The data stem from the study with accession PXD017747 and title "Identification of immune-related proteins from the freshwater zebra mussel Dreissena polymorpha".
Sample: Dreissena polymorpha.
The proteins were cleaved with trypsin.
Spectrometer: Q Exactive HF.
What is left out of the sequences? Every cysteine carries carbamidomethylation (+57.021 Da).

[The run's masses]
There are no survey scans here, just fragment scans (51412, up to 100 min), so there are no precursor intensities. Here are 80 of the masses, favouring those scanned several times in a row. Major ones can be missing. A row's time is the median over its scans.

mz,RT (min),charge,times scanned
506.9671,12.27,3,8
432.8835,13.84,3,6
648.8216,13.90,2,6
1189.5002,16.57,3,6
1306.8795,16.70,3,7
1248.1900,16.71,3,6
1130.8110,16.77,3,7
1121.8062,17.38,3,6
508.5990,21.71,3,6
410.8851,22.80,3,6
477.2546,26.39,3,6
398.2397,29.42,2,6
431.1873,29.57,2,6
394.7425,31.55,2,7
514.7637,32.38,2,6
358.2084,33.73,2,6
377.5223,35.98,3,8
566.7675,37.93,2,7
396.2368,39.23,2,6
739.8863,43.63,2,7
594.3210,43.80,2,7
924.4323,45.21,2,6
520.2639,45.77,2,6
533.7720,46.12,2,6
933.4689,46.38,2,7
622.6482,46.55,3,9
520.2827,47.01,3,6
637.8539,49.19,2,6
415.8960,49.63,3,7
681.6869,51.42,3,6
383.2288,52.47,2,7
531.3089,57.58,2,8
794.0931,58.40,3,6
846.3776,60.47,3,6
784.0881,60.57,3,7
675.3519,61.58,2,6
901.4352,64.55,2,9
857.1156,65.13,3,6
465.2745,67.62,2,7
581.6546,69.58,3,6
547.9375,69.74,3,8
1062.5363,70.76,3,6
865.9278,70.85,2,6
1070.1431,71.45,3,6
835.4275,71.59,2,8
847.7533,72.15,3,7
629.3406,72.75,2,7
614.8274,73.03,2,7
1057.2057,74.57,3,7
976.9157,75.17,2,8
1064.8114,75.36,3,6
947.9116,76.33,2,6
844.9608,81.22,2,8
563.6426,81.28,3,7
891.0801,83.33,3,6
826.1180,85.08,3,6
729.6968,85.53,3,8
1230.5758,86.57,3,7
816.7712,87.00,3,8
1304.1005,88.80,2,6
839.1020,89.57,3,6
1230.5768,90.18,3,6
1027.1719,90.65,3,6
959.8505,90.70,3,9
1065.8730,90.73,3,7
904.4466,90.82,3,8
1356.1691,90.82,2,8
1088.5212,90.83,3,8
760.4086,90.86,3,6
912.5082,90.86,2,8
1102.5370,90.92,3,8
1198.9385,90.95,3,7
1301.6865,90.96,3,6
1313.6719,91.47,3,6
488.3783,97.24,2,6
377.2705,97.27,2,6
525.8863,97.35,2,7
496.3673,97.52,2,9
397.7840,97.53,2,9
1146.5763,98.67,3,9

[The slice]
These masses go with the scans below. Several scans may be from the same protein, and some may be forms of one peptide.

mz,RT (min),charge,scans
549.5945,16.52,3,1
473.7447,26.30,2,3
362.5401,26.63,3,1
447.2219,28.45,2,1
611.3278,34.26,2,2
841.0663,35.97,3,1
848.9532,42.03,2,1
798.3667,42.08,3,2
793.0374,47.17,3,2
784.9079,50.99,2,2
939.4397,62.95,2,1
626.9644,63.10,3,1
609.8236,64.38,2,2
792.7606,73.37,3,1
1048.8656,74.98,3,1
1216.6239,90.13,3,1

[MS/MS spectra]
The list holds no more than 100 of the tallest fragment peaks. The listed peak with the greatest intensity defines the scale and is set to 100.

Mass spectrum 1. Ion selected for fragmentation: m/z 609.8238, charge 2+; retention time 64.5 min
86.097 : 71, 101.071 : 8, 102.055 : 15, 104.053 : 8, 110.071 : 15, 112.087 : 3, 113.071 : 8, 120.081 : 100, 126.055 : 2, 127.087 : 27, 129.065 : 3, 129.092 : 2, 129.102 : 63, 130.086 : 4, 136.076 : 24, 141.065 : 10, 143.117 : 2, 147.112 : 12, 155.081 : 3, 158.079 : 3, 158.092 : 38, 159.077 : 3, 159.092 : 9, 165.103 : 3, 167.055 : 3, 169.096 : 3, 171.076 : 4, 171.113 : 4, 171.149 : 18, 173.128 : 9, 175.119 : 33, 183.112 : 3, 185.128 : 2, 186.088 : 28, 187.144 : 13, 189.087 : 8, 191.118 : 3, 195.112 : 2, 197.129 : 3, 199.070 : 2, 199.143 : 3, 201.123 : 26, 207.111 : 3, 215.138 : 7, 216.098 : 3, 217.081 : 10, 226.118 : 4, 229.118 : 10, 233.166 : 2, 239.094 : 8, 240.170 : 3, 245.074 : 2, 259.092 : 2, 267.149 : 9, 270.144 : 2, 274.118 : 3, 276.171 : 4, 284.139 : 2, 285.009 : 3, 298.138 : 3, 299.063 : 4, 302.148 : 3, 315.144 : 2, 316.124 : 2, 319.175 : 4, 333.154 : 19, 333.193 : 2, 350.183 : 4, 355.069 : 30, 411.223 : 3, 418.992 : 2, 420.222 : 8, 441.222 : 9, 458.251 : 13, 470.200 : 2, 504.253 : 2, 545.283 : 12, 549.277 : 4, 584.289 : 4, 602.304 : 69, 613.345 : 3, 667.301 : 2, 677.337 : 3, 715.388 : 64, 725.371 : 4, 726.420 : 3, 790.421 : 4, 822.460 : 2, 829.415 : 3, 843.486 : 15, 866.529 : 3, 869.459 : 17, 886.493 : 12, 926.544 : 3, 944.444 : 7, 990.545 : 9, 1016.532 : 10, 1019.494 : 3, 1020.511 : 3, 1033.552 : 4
Best candidate: NAFK[Carbamyl]LGSPWR (90%)
From: aldehyde dehydrogenase (NAD(+)) (DPMN_103504, A0A9D4HA63)
Fragment assignments:
120.081,imm F
86.097,imm L/I
602.304,y5
715.388,y6
158.092,a2
175.119,y1
186.088,b2
333.154,b3
869.459,y7-NH3
458.251,y3
886.493,y7
545.283,y4
1016.532,y8-NH3
159.092,imm W
441.222,y3-NH3
1033.552,y8
319.175,int(FK[Carbamyl])
171.113,int(LG)
584.289,y5-H2O
112.087,imm R-NH3
143.117,int(LG-CO)
504.253,b4
284.139,int(PW)
315.144,b3-H2O

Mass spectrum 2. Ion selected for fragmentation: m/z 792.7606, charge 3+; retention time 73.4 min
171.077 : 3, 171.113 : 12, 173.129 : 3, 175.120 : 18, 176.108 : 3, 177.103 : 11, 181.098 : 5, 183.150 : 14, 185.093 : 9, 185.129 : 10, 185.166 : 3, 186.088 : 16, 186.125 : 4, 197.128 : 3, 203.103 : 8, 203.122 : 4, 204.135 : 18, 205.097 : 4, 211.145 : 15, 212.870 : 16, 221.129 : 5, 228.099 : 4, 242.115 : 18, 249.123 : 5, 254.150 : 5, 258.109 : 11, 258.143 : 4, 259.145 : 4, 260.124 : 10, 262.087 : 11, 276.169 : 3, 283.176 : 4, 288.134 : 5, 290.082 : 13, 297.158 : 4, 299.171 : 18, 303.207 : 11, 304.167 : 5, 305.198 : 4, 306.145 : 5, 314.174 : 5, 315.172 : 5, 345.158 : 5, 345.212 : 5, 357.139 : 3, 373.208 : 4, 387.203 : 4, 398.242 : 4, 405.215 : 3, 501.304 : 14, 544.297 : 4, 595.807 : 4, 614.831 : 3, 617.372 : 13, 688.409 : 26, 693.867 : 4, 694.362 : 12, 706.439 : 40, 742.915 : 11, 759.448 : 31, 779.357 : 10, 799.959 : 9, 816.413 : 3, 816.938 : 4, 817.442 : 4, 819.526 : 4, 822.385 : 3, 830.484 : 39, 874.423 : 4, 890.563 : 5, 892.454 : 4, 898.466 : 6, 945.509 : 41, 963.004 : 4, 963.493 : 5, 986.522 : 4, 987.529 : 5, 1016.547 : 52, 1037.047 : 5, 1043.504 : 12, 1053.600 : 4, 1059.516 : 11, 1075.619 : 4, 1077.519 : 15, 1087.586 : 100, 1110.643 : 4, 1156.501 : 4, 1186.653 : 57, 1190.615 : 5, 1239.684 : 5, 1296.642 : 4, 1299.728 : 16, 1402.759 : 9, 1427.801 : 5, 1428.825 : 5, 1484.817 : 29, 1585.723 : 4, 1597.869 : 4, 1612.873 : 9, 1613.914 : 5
Best candidate: VGFTGSTEIGQLVAADAAASNLKR (90%)
From: aldehyde dehydrogenase (NAD(+)) (DPMN_103504, A0A9D4HA63)
Fragment assignments:
1087.586,y11
1186.653,y12
1016.547,y10
945.509,y9
830.484,y8
759.448,y7
1484.817,y15
688.409,y6
175.120,y1
299.171,int(IGQ)
1299.728,y13
186.088,int(GQ)
1077.519,b11
617.372,y5
171.113,int(IG)
258.109,int(AAD)
177.103,int(GF-CO)
742.915,y15++
1059.516,b11-H2O
779.357,b8
288.134,int(GFT-H2O)
221.129,int(FT-CO)
306.145,int(GFT)
1427.801,y14
1037.047,y21++
249.123,int(FT)
1190.615,b12
304.167,b3
544.297,y11++
387.203,b4-H2O
874.423,b9-H2O
398.242,int(GQLV)
892.454,b9
986.522,y20++
205.097,int(GF)
405.215,b4
276.169,a3

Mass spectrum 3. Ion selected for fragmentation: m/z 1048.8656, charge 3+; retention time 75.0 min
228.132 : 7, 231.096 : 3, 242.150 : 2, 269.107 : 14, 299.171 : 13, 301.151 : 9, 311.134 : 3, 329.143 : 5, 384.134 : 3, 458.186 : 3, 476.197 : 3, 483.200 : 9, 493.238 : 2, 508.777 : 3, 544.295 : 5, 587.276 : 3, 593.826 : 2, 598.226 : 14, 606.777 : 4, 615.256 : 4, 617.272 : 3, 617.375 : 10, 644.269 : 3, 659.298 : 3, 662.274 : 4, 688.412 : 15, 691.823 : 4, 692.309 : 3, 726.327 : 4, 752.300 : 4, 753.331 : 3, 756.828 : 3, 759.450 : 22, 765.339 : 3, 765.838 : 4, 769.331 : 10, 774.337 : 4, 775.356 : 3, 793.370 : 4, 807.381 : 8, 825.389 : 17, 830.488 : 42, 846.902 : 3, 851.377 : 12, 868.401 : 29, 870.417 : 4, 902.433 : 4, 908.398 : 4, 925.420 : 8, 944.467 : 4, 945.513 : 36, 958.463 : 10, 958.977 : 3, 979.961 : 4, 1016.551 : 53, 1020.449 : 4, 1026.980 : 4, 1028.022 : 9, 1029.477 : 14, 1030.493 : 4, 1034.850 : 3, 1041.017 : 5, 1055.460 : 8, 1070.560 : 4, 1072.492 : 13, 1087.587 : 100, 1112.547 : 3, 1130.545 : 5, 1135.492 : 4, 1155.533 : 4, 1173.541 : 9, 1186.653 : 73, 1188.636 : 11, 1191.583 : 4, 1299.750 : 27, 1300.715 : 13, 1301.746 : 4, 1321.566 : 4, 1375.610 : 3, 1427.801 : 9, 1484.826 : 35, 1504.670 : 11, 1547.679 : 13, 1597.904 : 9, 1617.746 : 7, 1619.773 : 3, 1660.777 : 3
Compared with scan 2, this peptide measures about 768.32 Da heavier. Recurring here: scan 2's y9, y10, y11, y11++, y12, y13, y14 and y15. Shifted by that mass: scan 2's b3 to 1072.492 (b9 here), b4 to 1173.541 (b10 here), b8 to 1547.679 (b14 here), b9 to 1660.777 (b15 here).
Best candidate: HMDVDK[Carbamyl]VGFTGSTEIGQLVAADAAASNLKR (90%)
From: aldehyde dehydrogenase (NAD(+)) (DPMN_103504, A0A9D4HA63)
Fragment assignments:
1087.587,y11
1186.653,y12
1016.551,y10
830.488,y8
945.513,y9
1484.826,y15
868.401,b7
1299.750,y13
759.450,y7
688.412,y6
269.107,b2
598.226,b5
1072.492,b9
1547.679,b14
299.171,int(IGQ)
851.377,b7-NH3
1188.636,y24++
769.331,b6
617.375,y5
1173.541,b10
301.151,int(AAAS)
1427.801,y14
1597.904,y16
483.200,b4
925.420,b8
1055.460,b9-NH3
544.295,y11++
752.300,b6-NH3
1155.533,b10-H2O
979.961,b18++
765.838,b14-NH3++
774.337,b14++
908.398,b8-NH3
606.777,b11-H2O++
1070.560,y11-NH3
1660.777,b15
765.339,b14-H2O++
384.134,b3
587.276,b10++
231.096,int(TE)
659.298,b12++
508.777,y10++
593.826,y12++
242.150,int(QL)

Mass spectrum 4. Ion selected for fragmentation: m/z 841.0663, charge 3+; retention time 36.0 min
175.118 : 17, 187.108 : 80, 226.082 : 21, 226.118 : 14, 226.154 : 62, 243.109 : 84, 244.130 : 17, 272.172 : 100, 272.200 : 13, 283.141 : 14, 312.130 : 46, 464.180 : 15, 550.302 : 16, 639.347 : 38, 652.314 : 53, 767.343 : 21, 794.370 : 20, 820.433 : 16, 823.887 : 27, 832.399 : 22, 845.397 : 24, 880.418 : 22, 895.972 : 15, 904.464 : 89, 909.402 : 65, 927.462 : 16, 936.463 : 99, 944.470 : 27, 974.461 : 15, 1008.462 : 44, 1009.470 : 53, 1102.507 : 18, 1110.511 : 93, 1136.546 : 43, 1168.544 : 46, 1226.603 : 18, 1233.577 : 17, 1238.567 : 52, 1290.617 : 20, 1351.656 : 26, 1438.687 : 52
Best candidate: SVGSGFDPKVEQGPQVDEDQM[Oxidation]KK (99%)
From: aldehyde dehydrogenase (NAD(+)) (DPMN_103504, A0A9D4HA63)
Fragment assignments:
936.463,y16++
904.464,y16-CH4SO++
187.108,b2
909.402,y7
1009.470,y8 13C
1008.462,y8
639.347,int(PKVEQG)
944.470,y8-CH4SO
823.887,y14++
845.397,y7-CH4SO
794.370,y6
1290.617,y11
1226.603,y11-CH4SO
1233.577,y10
244.130,b3
550.302,y4
927.462,y16-H2O++
226.118,b3-H2O
283.141,int(QGP)

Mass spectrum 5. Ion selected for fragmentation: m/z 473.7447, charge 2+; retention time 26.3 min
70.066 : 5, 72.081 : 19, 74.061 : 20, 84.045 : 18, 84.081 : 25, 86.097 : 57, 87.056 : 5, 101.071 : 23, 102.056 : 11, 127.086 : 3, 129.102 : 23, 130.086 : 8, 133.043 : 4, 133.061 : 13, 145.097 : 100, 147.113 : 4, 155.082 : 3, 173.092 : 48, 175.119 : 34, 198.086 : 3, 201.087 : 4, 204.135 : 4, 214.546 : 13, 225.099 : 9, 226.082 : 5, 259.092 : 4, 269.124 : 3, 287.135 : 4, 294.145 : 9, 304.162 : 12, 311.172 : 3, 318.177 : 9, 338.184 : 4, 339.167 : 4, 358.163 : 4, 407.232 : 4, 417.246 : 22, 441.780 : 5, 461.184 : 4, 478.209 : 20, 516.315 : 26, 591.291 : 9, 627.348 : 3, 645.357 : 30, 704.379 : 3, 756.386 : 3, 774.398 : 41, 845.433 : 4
Best candidate: TAEEVIER (99%)
From: aldehyde dehydrogenase (NAD(+)) (DPMN_103504, A0A9D4HA63)
Fragment assignments:
145.097,a2
86.097,imm L/I
173.092,b2
774.398,y6
175.119,y1
645.357,y5
516.315,y4
417.246,y3
74.061,a1
72.081,imm V
84.045,imm E-H2O
304.162,y2
102.056,imm E
287.135,y2-NH3
845.433,y7
201.087,int(AE)
259.092,int(EE)
358.163,int(EEV)
155.082,b2-H2O
756.386,y6-H2O
627.348,y5-H2O
Likely also present: QNLLCNGK/2 at m/z 473.74, with y1 147.113, y2 204.135, y3 318.177, y4 478.209, y5 591.291, y6 704.379

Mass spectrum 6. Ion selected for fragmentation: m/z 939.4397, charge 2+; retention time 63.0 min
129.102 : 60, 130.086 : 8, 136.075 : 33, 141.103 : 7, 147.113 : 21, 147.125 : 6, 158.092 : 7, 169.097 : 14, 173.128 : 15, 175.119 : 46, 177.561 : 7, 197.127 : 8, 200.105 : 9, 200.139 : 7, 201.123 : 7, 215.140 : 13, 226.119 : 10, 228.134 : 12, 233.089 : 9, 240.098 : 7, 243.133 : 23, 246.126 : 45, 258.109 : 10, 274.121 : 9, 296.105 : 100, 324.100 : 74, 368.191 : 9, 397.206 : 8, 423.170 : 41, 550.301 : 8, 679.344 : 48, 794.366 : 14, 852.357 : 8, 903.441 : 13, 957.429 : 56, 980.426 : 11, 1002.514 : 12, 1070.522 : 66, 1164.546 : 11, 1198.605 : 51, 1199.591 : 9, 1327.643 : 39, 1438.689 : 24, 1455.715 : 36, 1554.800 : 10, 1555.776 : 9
Best candidate: CYVQEKIYDEFVER (99%)
From: aldehyde dehydrogenase (NAD(+)) (DPMN_103504, A0A9D4HA63)
Fragment assignments:
296.105,a2
324.100,b2
1070.522,y8
957.429,y7
1198.605,y9
679.344,y5
175.119,y1
423.170,b3
1327.643,y10
1455.715,y11
136.075,imm Y
1438.689,y11-NH3
794.366,y6
903.441,b7-H2O
228.134,int(VQ)
1554.800,y12
258.109,int(QE)
550.301,y4
240.098,int(QE-H2O)
200.139,int(VQ-CO)
158.092,y1-NH3

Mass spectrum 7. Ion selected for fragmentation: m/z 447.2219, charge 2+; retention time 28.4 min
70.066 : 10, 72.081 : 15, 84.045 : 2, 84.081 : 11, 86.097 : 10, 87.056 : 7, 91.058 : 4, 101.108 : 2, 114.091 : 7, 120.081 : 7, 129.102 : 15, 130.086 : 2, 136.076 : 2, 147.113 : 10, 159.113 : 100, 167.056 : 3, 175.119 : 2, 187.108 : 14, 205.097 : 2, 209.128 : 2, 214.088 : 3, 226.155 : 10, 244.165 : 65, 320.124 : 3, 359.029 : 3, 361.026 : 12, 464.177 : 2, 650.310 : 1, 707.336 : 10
Best candidate: SVGSGFDPK (99%)
From: aldehyde dehydrogenase (NAD(+)) (DPMN_103504, A0A9D4HA63)
Fragment assignments:
159.113,a2
244.165,y2
72.081,imm V
129.102,y1-H2O
187.108,b2
84.081,imm K-NH3
707.336,y7
226.155,y2-H2O
147.113,y1
70.066,imm P
120.081,imm F
320.124,int(GFD)
130.086,y1-NH3
101.108,imm K
205.097,int(GF)
650.310,y6

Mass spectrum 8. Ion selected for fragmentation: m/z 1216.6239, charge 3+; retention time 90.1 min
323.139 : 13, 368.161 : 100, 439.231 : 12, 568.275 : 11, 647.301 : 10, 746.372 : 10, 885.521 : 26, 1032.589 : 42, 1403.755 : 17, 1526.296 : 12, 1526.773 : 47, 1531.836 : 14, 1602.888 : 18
Best candidate: GYFVEPTVFSDVKDDMTIAKEEIFGPVMQIIK with an M+1 precursor (60%)
From: aldehyde dehydrogenase (NAD(+)) (DPMN_103504, A0A9D4HA63), if the peptide is right
Fragment assignments:
368.161,b3
1032.589,y9
885.521,y8
1602.888,y14
1403.755,y12
1526.296,y27++
647.301,int(PTVFSD)

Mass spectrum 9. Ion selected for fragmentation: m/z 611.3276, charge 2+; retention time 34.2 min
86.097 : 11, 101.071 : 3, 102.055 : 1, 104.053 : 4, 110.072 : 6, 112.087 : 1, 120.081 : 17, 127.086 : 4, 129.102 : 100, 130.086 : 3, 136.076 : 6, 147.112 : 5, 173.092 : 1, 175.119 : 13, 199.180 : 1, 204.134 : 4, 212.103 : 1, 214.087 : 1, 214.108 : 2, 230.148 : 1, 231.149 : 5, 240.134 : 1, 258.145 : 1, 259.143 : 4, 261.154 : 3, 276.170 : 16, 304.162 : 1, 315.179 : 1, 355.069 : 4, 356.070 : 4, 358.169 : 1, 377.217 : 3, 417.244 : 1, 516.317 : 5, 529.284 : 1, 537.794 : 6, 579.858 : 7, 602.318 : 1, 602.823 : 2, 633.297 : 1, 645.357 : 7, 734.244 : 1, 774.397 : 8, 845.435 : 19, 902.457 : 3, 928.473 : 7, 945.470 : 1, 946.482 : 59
Relative to scan 5, this peptide measures about 275.17 Da heavier. Recurring here: that scan's y1, y2, y3, y4, y5, y6 and y7.
Best candidate: FKTAEEVIER (99%)
From: aldehyde dehydrogenase (NAD(+)) (DPMN_103504, A0A9D4HA63)
Fragment assignments:
946.482,y8
845.435,y7
120.081,imm F
276.170,b2
175.119,y1
86.097,imm L/I
774.397,y6
645.357,y5
928.473,y8-H2O
537.794,y9++
516.317,y4
259.143,b2-NH3
377.217,b3
602.823,parent-H2O++ 13C
417.244,y3
304.162,y2
102.055,imm E
230.148,int(KT)
112.087,imm R-NH3
602.318,parent-H2O++
173.092,int(TA)
529.284,y9-NH3++

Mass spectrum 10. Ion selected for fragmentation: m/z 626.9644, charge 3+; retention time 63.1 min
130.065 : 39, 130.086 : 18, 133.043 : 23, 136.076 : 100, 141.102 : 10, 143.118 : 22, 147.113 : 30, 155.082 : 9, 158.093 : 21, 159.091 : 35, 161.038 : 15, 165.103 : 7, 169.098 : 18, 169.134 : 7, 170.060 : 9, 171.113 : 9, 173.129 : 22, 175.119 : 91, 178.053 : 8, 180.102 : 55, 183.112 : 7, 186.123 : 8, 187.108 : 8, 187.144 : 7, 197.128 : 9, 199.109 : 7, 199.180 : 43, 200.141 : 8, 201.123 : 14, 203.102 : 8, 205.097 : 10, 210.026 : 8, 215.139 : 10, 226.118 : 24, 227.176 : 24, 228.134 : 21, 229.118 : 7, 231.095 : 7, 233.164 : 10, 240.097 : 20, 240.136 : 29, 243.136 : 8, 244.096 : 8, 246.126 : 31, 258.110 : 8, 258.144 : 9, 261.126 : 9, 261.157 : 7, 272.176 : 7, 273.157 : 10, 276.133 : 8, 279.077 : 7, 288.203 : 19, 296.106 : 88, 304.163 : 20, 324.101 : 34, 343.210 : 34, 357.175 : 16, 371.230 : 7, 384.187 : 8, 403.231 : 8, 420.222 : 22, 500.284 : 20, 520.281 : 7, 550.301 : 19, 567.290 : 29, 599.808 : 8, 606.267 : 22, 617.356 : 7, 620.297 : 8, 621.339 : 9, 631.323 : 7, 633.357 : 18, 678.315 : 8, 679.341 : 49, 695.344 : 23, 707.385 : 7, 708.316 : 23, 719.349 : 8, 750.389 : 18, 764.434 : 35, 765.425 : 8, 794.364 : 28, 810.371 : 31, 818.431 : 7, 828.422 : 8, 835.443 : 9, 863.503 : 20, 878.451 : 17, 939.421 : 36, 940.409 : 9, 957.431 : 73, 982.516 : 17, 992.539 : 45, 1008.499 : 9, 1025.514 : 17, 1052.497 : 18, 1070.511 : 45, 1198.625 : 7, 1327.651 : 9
Best candidate: CYVQEKIYDEFVER with an M+1 precursor (99%)
From: aldehyde dehydrogenase (NAD(+)) (DPMN_103504, A0A9D4HA63)
Fragment assignments:
136.076,imm Y
175.119,y1
296.106,a2
957.431,y7
679.341,y5
1070.511,y8
939.421,y7-H2O
324.101,b2
794.364,y6
133.043,a1
158.093,y1-NH3
304.163,y2
550.301,y4
1052.497,y8-H2O
357.175,int(VQE)
1327.651,y10
940.409,y7-NH3
403.231,y3
719.349,y11-H2O++
599.808,y9++
1198.625,y9
371.230,int(EKI)

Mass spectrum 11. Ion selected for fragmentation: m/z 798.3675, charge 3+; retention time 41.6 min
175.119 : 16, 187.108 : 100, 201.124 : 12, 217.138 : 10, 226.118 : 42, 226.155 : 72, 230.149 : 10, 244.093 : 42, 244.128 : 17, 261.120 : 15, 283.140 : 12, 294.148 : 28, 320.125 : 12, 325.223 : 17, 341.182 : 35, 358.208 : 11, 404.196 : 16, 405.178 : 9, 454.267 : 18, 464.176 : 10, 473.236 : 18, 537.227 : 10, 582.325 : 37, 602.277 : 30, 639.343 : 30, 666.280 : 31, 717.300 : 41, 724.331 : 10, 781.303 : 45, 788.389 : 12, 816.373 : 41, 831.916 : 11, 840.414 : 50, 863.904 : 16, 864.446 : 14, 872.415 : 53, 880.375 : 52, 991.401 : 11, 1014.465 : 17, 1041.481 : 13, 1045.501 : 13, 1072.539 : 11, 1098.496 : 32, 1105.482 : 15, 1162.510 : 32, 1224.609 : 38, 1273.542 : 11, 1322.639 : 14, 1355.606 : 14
Relative to scan 4, this peptide measures about 128.10 Da lighter. Recurring here: that scan's b2 and b3. Shifted by that mass: that scan's y6 to 666.280 (y5 here), y7 to 781.303 (y6 here), y8 to 880.375 (y7 here), y10 to 1105.482 (y9 here), y11 to 1162.510 (y10 here).
Best candidate: SVGSGFDPKVEQGPQVDEDQM[Oxidation]K (90%)
From: aldehyde dehydrogenase (NAD(+)) (DPMN_103504, A0A9D4HA63)
Fragment assignments:
187.108,b2
872.415,y15++
880.375,y7
840.414,y15-CH4SO++
781.303,y6
226.118,b3-H2O
816.373,y7-CH4SO
717.300,y6-CH4SO
582.325,int(PKVEQ)
341.182,int(DPK)
1162.510,y10
666.280,y5
602.277,y5-CH4SO
639.343,int(PKVEQG)
294.148,y2
473.236,y4-CH4SO
454.267,int(PKVE)
325.223,int(PKV)
244.128,b3
863.904,y15-NH3++
404.196,y3-H2O
1105.482,y9
1355.606,y12-CH4SO
1041.481,b20-H2O++
283.140,int(QGP)
320.125,int(GFD)
1273.542,y11-NH3
358.208,y3-CH4SO
991.401,y8-NH3
230.149,y2-CH4SO
537.227,y4
405.178,y3-NH3

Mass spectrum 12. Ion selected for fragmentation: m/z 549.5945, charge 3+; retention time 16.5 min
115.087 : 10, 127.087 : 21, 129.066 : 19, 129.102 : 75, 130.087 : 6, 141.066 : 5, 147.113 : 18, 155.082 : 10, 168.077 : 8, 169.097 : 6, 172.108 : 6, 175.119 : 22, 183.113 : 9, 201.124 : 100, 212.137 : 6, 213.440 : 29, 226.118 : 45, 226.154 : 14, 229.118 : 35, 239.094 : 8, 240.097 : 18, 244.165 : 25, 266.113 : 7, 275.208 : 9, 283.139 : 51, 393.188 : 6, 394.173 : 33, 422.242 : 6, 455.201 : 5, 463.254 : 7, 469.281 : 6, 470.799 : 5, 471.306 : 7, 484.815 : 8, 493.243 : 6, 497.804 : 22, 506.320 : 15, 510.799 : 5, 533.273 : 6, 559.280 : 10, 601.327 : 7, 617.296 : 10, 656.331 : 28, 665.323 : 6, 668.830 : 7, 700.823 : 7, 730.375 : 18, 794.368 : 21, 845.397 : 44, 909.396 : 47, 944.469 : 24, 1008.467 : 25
Against scan 4, this peptide measures about 874.42 Da lighter. The peaks in common include that scan's y6, y7 and y8.
Best candidate: VEQGPQVDEDQM[Oxidation]KK (99%)
From: aldehyde dehydrogenase (NAD(+)) (DPMN_103504, A0A9D4HA63)
Fragment assignments:
201.124,a2
129.102,y1-H2O
283.139,int(QGP)
909.396,y7
845.397,y7-CH4SO
229.118,b2
1008.467,y8
944.469,y8-CH4SO
794.368,y6
147.113,y1
730.375,y6-CH4SO
617.296,y10++
275.208,y2
700.823,y12-H2O++
601.327,y5-CH4SO
422.242,y3
533.273,y4-NH3
665.323,y5
130.087,y1-NH3
493.243,b5-H2O
455.201,y7++

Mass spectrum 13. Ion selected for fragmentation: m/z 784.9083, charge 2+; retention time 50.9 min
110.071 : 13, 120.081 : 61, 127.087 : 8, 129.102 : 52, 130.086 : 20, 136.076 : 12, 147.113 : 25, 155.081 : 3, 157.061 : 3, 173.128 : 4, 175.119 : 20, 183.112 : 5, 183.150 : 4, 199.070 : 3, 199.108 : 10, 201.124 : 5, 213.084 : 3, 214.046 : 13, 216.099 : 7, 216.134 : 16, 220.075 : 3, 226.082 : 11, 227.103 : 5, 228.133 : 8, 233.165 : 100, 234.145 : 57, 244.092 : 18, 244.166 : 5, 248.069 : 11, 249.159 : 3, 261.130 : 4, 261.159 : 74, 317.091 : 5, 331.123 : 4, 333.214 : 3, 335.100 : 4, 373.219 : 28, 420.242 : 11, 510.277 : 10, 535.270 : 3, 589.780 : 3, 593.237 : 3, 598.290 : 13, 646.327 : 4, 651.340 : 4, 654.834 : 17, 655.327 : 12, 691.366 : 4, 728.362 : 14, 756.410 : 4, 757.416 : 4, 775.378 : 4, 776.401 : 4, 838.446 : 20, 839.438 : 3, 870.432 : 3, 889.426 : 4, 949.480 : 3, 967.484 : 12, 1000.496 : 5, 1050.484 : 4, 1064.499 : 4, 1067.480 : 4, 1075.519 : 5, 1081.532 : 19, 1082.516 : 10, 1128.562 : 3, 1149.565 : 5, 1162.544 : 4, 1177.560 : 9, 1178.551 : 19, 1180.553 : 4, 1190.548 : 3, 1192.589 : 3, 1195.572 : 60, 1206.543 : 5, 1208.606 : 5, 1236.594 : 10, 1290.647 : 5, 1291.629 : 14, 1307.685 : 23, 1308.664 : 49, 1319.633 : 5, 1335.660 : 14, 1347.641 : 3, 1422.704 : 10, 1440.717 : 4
Best candidate: LFINNEFRDSVSK (99%)
From: aldehyde dehydrogenase (NAD(+)) (DPMN_103504, A0A9D4HA63)
Fragment assignments:
233.165,a2
261.159,b2
120.081,imm F
1195.572,y10
234.145,y2
129.102,y1-H2O
1308.664,y11
147.113,y1
130.086,y1-NH3
838.446,y7
1081.532,y9
1178.551,y10-NH3
244.092,int(NE)
654.834,y11++
216.134,y2-H2O
1335.660,b11
728.362,y12++
1291.629,y11-NH3
598.290,y10++
967.484,y8
420.242,y4
226.082,int(NE-H2O)
1236.594,b10
1422.704,b12
1177.560,y10-H2O
228.133,int(IN)
216.099,int(NE-CO)
1290.647,y11-H2O
1149.565,b9
1208.606,a10
691.366,y6
776.401,parent-NH3++
1064.499,y9-NH3
646.327,y11-NH3++
535.270,y5
589.780,y10-NH3++
949.480,y8-H2O
333.214,y3

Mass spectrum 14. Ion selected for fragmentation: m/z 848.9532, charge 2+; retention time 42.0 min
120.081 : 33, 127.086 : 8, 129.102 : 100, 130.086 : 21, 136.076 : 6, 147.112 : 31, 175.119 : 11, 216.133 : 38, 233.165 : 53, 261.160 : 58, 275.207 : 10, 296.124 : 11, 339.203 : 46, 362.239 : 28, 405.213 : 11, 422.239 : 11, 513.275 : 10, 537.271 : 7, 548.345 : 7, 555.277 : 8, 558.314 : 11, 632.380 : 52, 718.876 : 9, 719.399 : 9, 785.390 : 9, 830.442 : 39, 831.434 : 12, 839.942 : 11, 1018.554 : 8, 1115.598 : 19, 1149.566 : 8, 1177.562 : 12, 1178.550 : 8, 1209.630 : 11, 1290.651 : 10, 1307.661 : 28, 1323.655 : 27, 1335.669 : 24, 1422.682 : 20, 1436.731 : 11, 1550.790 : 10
Against scan 13, the neutral mass is about 128.09 Da heavier. Shared peaks include that scan's b2, b9, b11, b12 and y1. Shifted by that mass: scan 13's y2 to 362.239 (y3 here), y4 to 548.345 (y5 here), y9 to 1209.630 (y10 here), y10 to 1323.655 (y11 here), y11 to 1436.731 (y12 here).
Best candidate: LFINNEFRDSVSKK (99%)
From: aldehyde dehydrogenase (NAD(+)) (DPMN_103504, A0A9D4HA63)
Fragment assignments:
129.102,y1-H2O
261.160,b2
233.165,a2
216.133,int(SK)
120.081,imm F
147.112,y1
362.239,y3
1323.655,y11
1335.669,b11
130.086,y1-NH3
1422.682,b12
1209.630,y10
1436.731,y12
839.942,parent-H2O++
275.207,y2
1550.790,b13
718.876,y12++
1149.566,b9
548.345,y5

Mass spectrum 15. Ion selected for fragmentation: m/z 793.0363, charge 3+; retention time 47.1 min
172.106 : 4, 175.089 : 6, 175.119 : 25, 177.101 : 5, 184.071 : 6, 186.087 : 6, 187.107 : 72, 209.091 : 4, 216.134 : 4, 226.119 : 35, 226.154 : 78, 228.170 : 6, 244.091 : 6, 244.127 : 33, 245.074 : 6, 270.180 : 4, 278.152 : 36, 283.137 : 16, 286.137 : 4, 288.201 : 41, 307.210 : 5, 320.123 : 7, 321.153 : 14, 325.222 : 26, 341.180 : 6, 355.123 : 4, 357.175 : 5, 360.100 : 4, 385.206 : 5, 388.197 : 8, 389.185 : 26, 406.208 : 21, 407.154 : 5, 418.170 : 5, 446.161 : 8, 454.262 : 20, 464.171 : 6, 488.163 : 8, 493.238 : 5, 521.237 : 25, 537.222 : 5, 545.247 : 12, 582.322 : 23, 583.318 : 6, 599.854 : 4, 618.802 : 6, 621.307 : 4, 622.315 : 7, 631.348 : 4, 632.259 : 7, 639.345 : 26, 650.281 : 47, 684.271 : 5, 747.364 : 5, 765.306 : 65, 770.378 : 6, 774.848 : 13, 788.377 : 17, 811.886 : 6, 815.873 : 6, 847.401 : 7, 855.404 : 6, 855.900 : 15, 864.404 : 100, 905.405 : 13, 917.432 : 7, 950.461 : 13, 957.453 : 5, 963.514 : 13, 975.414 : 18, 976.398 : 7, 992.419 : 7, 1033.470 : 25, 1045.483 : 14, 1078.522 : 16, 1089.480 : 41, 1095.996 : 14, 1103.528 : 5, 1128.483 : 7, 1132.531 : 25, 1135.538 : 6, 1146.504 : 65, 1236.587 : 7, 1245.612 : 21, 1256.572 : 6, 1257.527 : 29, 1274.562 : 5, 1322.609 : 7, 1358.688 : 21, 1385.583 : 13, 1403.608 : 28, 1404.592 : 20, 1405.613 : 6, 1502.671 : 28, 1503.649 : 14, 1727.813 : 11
Compared with scan 11, the neutral mass is about 15.99 Da lighter. Recurring here: that scan's b2 and b3. Moved by the same mass: that scan's y2 to 278.152, y4 to 521.237, y6 to 765.306, y9 to 1089.480, y10 to 1146.504.
Best candidate: SVGSGFDPKVEQGPQVDEDQMK (99%)
From: aldehyde dehydrogenase (NAD(+)) (DPMN_103504, A0A9D4HA63)
Fragment assignments:
864.404,b17++
226.154,int(PK)
187.107,b2
765.306,y6
1146.504,y10
650.281,b7
1089.480,y9
278.152,y2
226.119,b3-H2O
244.127,b3
1257.527,y11-NH3
1502.671,y13
1403.608,y12
325.222,int(PKV)
639.345,int(PKVEQG)
389.185,y3-NH3
521.237,y4
582.322,int(PKVEQ)
406.208,y3
454.262,int(PKVE)
975.414,y8-NH3
283.137,int(QGP)
855.900,b17-NH3++
1095.996,y20++
1385.583,y12-H2O
545.247,y9++
1727.813,b17
488.163,int(DEDQ)
388.197,y3-H2O
320.123,int(GFD)
632.259,b7-H2O
992.419,y8
1128.483,y10-H2O
245.074,int(DE)
186.087,int(QG)
341.180,int(DPK)
855.404,b17-H2O++
244.091,int(DQ)
815.873,y14++
1256.572,y11-H2O
1274.562,y11
957.453,b10-NH3
357.175,int(VEQ)
1103.528,b11
407.154,int(SGFD)
360.100,int(DED)
216.134,a3
Likely also present: VKLLVQNQDEMIR/2 at m/z 793.44, with y1 175.119, b2 228.170, y2 288.201, y7 905.405, y8 1033.470, y9 1132.531, y10 1245.612

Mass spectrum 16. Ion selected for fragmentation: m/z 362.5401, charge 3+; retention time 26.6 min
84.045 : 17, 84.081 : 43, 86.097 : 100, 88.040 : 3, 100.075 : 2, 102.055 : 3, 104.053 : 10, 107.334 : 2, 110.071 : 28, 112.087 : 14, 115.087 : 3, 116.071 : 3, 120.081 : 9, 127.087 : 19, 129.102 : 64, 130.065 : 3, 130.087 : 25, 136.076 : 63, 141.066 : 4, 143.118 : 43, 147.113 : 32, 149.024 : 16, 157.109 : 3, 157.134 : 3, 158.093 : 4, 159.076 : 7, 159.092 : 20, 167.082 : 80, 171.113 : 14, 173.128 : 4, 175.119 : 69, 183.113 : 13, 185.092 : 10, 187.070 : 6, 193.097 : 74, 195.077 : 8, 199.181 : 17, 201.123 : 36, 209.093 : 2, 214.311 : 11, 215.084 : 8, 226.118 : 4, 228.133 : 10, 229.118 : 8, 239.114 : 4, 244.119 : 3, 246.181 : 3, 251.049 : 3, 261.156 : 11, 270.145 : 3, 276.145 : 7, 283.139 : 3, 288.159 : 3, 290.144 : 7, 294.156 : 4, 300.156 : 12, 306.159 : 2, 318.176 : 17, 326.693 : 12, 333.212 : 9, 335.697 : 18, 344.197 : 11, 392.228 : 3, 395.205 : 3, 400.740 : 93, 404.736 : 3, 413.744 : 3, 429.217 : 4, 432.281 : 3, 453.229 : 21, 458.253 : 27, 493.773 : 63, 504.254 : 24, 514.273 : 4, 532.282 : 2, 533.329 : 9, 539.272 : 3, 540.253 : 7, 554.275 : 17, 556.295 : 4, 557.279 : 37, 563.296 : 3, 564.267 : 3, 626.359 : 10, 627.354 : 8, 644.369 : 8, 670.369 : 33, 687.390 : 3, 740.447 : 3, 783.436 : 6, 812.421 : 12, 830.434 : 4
Best candidate: VADLIQRDR (99%)
From: aldehyde dehydrogenase (NAD(+)) (DPMN_103504, A0A9D4HA63)
Fragment assignments:
86.097,imm L/I
400.740,y6++
175.119,y1
493.773,y8++
143.118,a2
557.279,y4-NH3
670.369,y5-NH3
458.253,y7++
84.045,imm Q-NH3
171.113,b2
112.087,imm R-NH3
300.156,int(ADL)
344.197,y5++
290.144,y2
429.217,y3-NH3
158.093,y1-NH3
556.295,y4-H2O
687.390,y5
392.228,y6-NH3++
88.040,imm D
157.109,y1-H2O

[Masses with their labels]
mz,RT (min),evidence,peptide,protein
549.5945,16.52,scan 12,VEQGPQVDEDQM[Oxidation]KK,aldehyde dehydrogenase (NAD(+)) (A0A9D4HA63)
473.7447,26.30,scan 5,TAEEVIER,aldehyde dehydrogenase (NAD(+)) (A0A9D4HA63)
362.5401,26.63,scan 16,VADLIQRDR,aldehyde dehydrogenase (NAD(+)) (A0A9D4HA63)
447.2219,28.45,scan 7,SVGSGFDPK,aldehyde dehydrogenase (NAD(+)) (A0A9D4HA63)
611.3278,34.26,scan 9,FKTAEEVIER,aldehyde dehydrogenase (NAD(+)) (A0A9D4HA63)
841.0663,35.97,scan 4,SVGSGFDPKVEQGPQVDEDQM[Oxidation]KK,aldehyde dehydrogenase (NAD(+)) (A0A9D4HA63)
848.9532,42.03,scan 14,LFINNEFRDSVSKK,aldehyde dehydrogenase (NAD(+)) (A0A9D4HA63)
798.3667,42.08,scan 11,SVGSGFDPKVEQGPQVDEDQM[Oxidation]K,aldehyde dehydrogenase (NAD(+)) (A0A9D4HA63)
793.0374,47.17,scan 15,SVGSGFDPKVEQGPQVDEDQMK,aldehyde dehydrogenase (NAD(+)) (A0A9D4HA63)
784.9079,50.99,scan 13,LFINNEFRDSVSK,aldehyde dehydrogenase (NAD(+)) (A0A9D4HA63)
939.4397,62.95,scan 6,CYVQEKIYDEFVER,aldehyde dehydrogenase (NAD(+)) (A0A9D4HA63)
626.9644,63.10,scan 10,CYVQEKIYDEFVER with an M+1 precursor,aldehyde dehydrogenase (NAD(+)) (A0A9D4HA63)
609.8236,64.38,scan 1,NAFK[Carbamyl]LGSPWR,aldehyde dehydrogenase (NAD(+)) (A0A9D4HA63)
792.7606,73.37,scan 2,VGFTGSTEIGQLVAADAAASNLKR,aldehyde dehydrogenase (NAD(+)) (A0A9D4HA63)
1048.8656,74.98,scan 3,HMDVDK[Carbamyl]VGFTGSTEIGQLVAADAAASNLKR,aldehyde dehydrogenase (NAD(+)) (A0A9D4HA63)
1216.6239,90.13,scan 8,GYFVEPTVFSDVKDDMTIAKEEIFGPVMQIIK with an M+1 precursor (uncertain),"aldehyde dehydrogenase (NAD(+)) (A0A9D4HA63), if the peptide is right"

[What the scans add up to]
- Scans 1, 2, 3, 4, 5, 6, 7, 9, 10, 11, 12, 13, 14, 15 and 16: 13 peptides of aldehyde dehydrogenase (NAD(+)) (DPMN_103504, A0A9D4HA63). These scans cover residues 42-55, 88-97, 111-119, 255-284, 328-341, 350-372 and 430-439 of its 520 residues. Scan 8 may belong here too.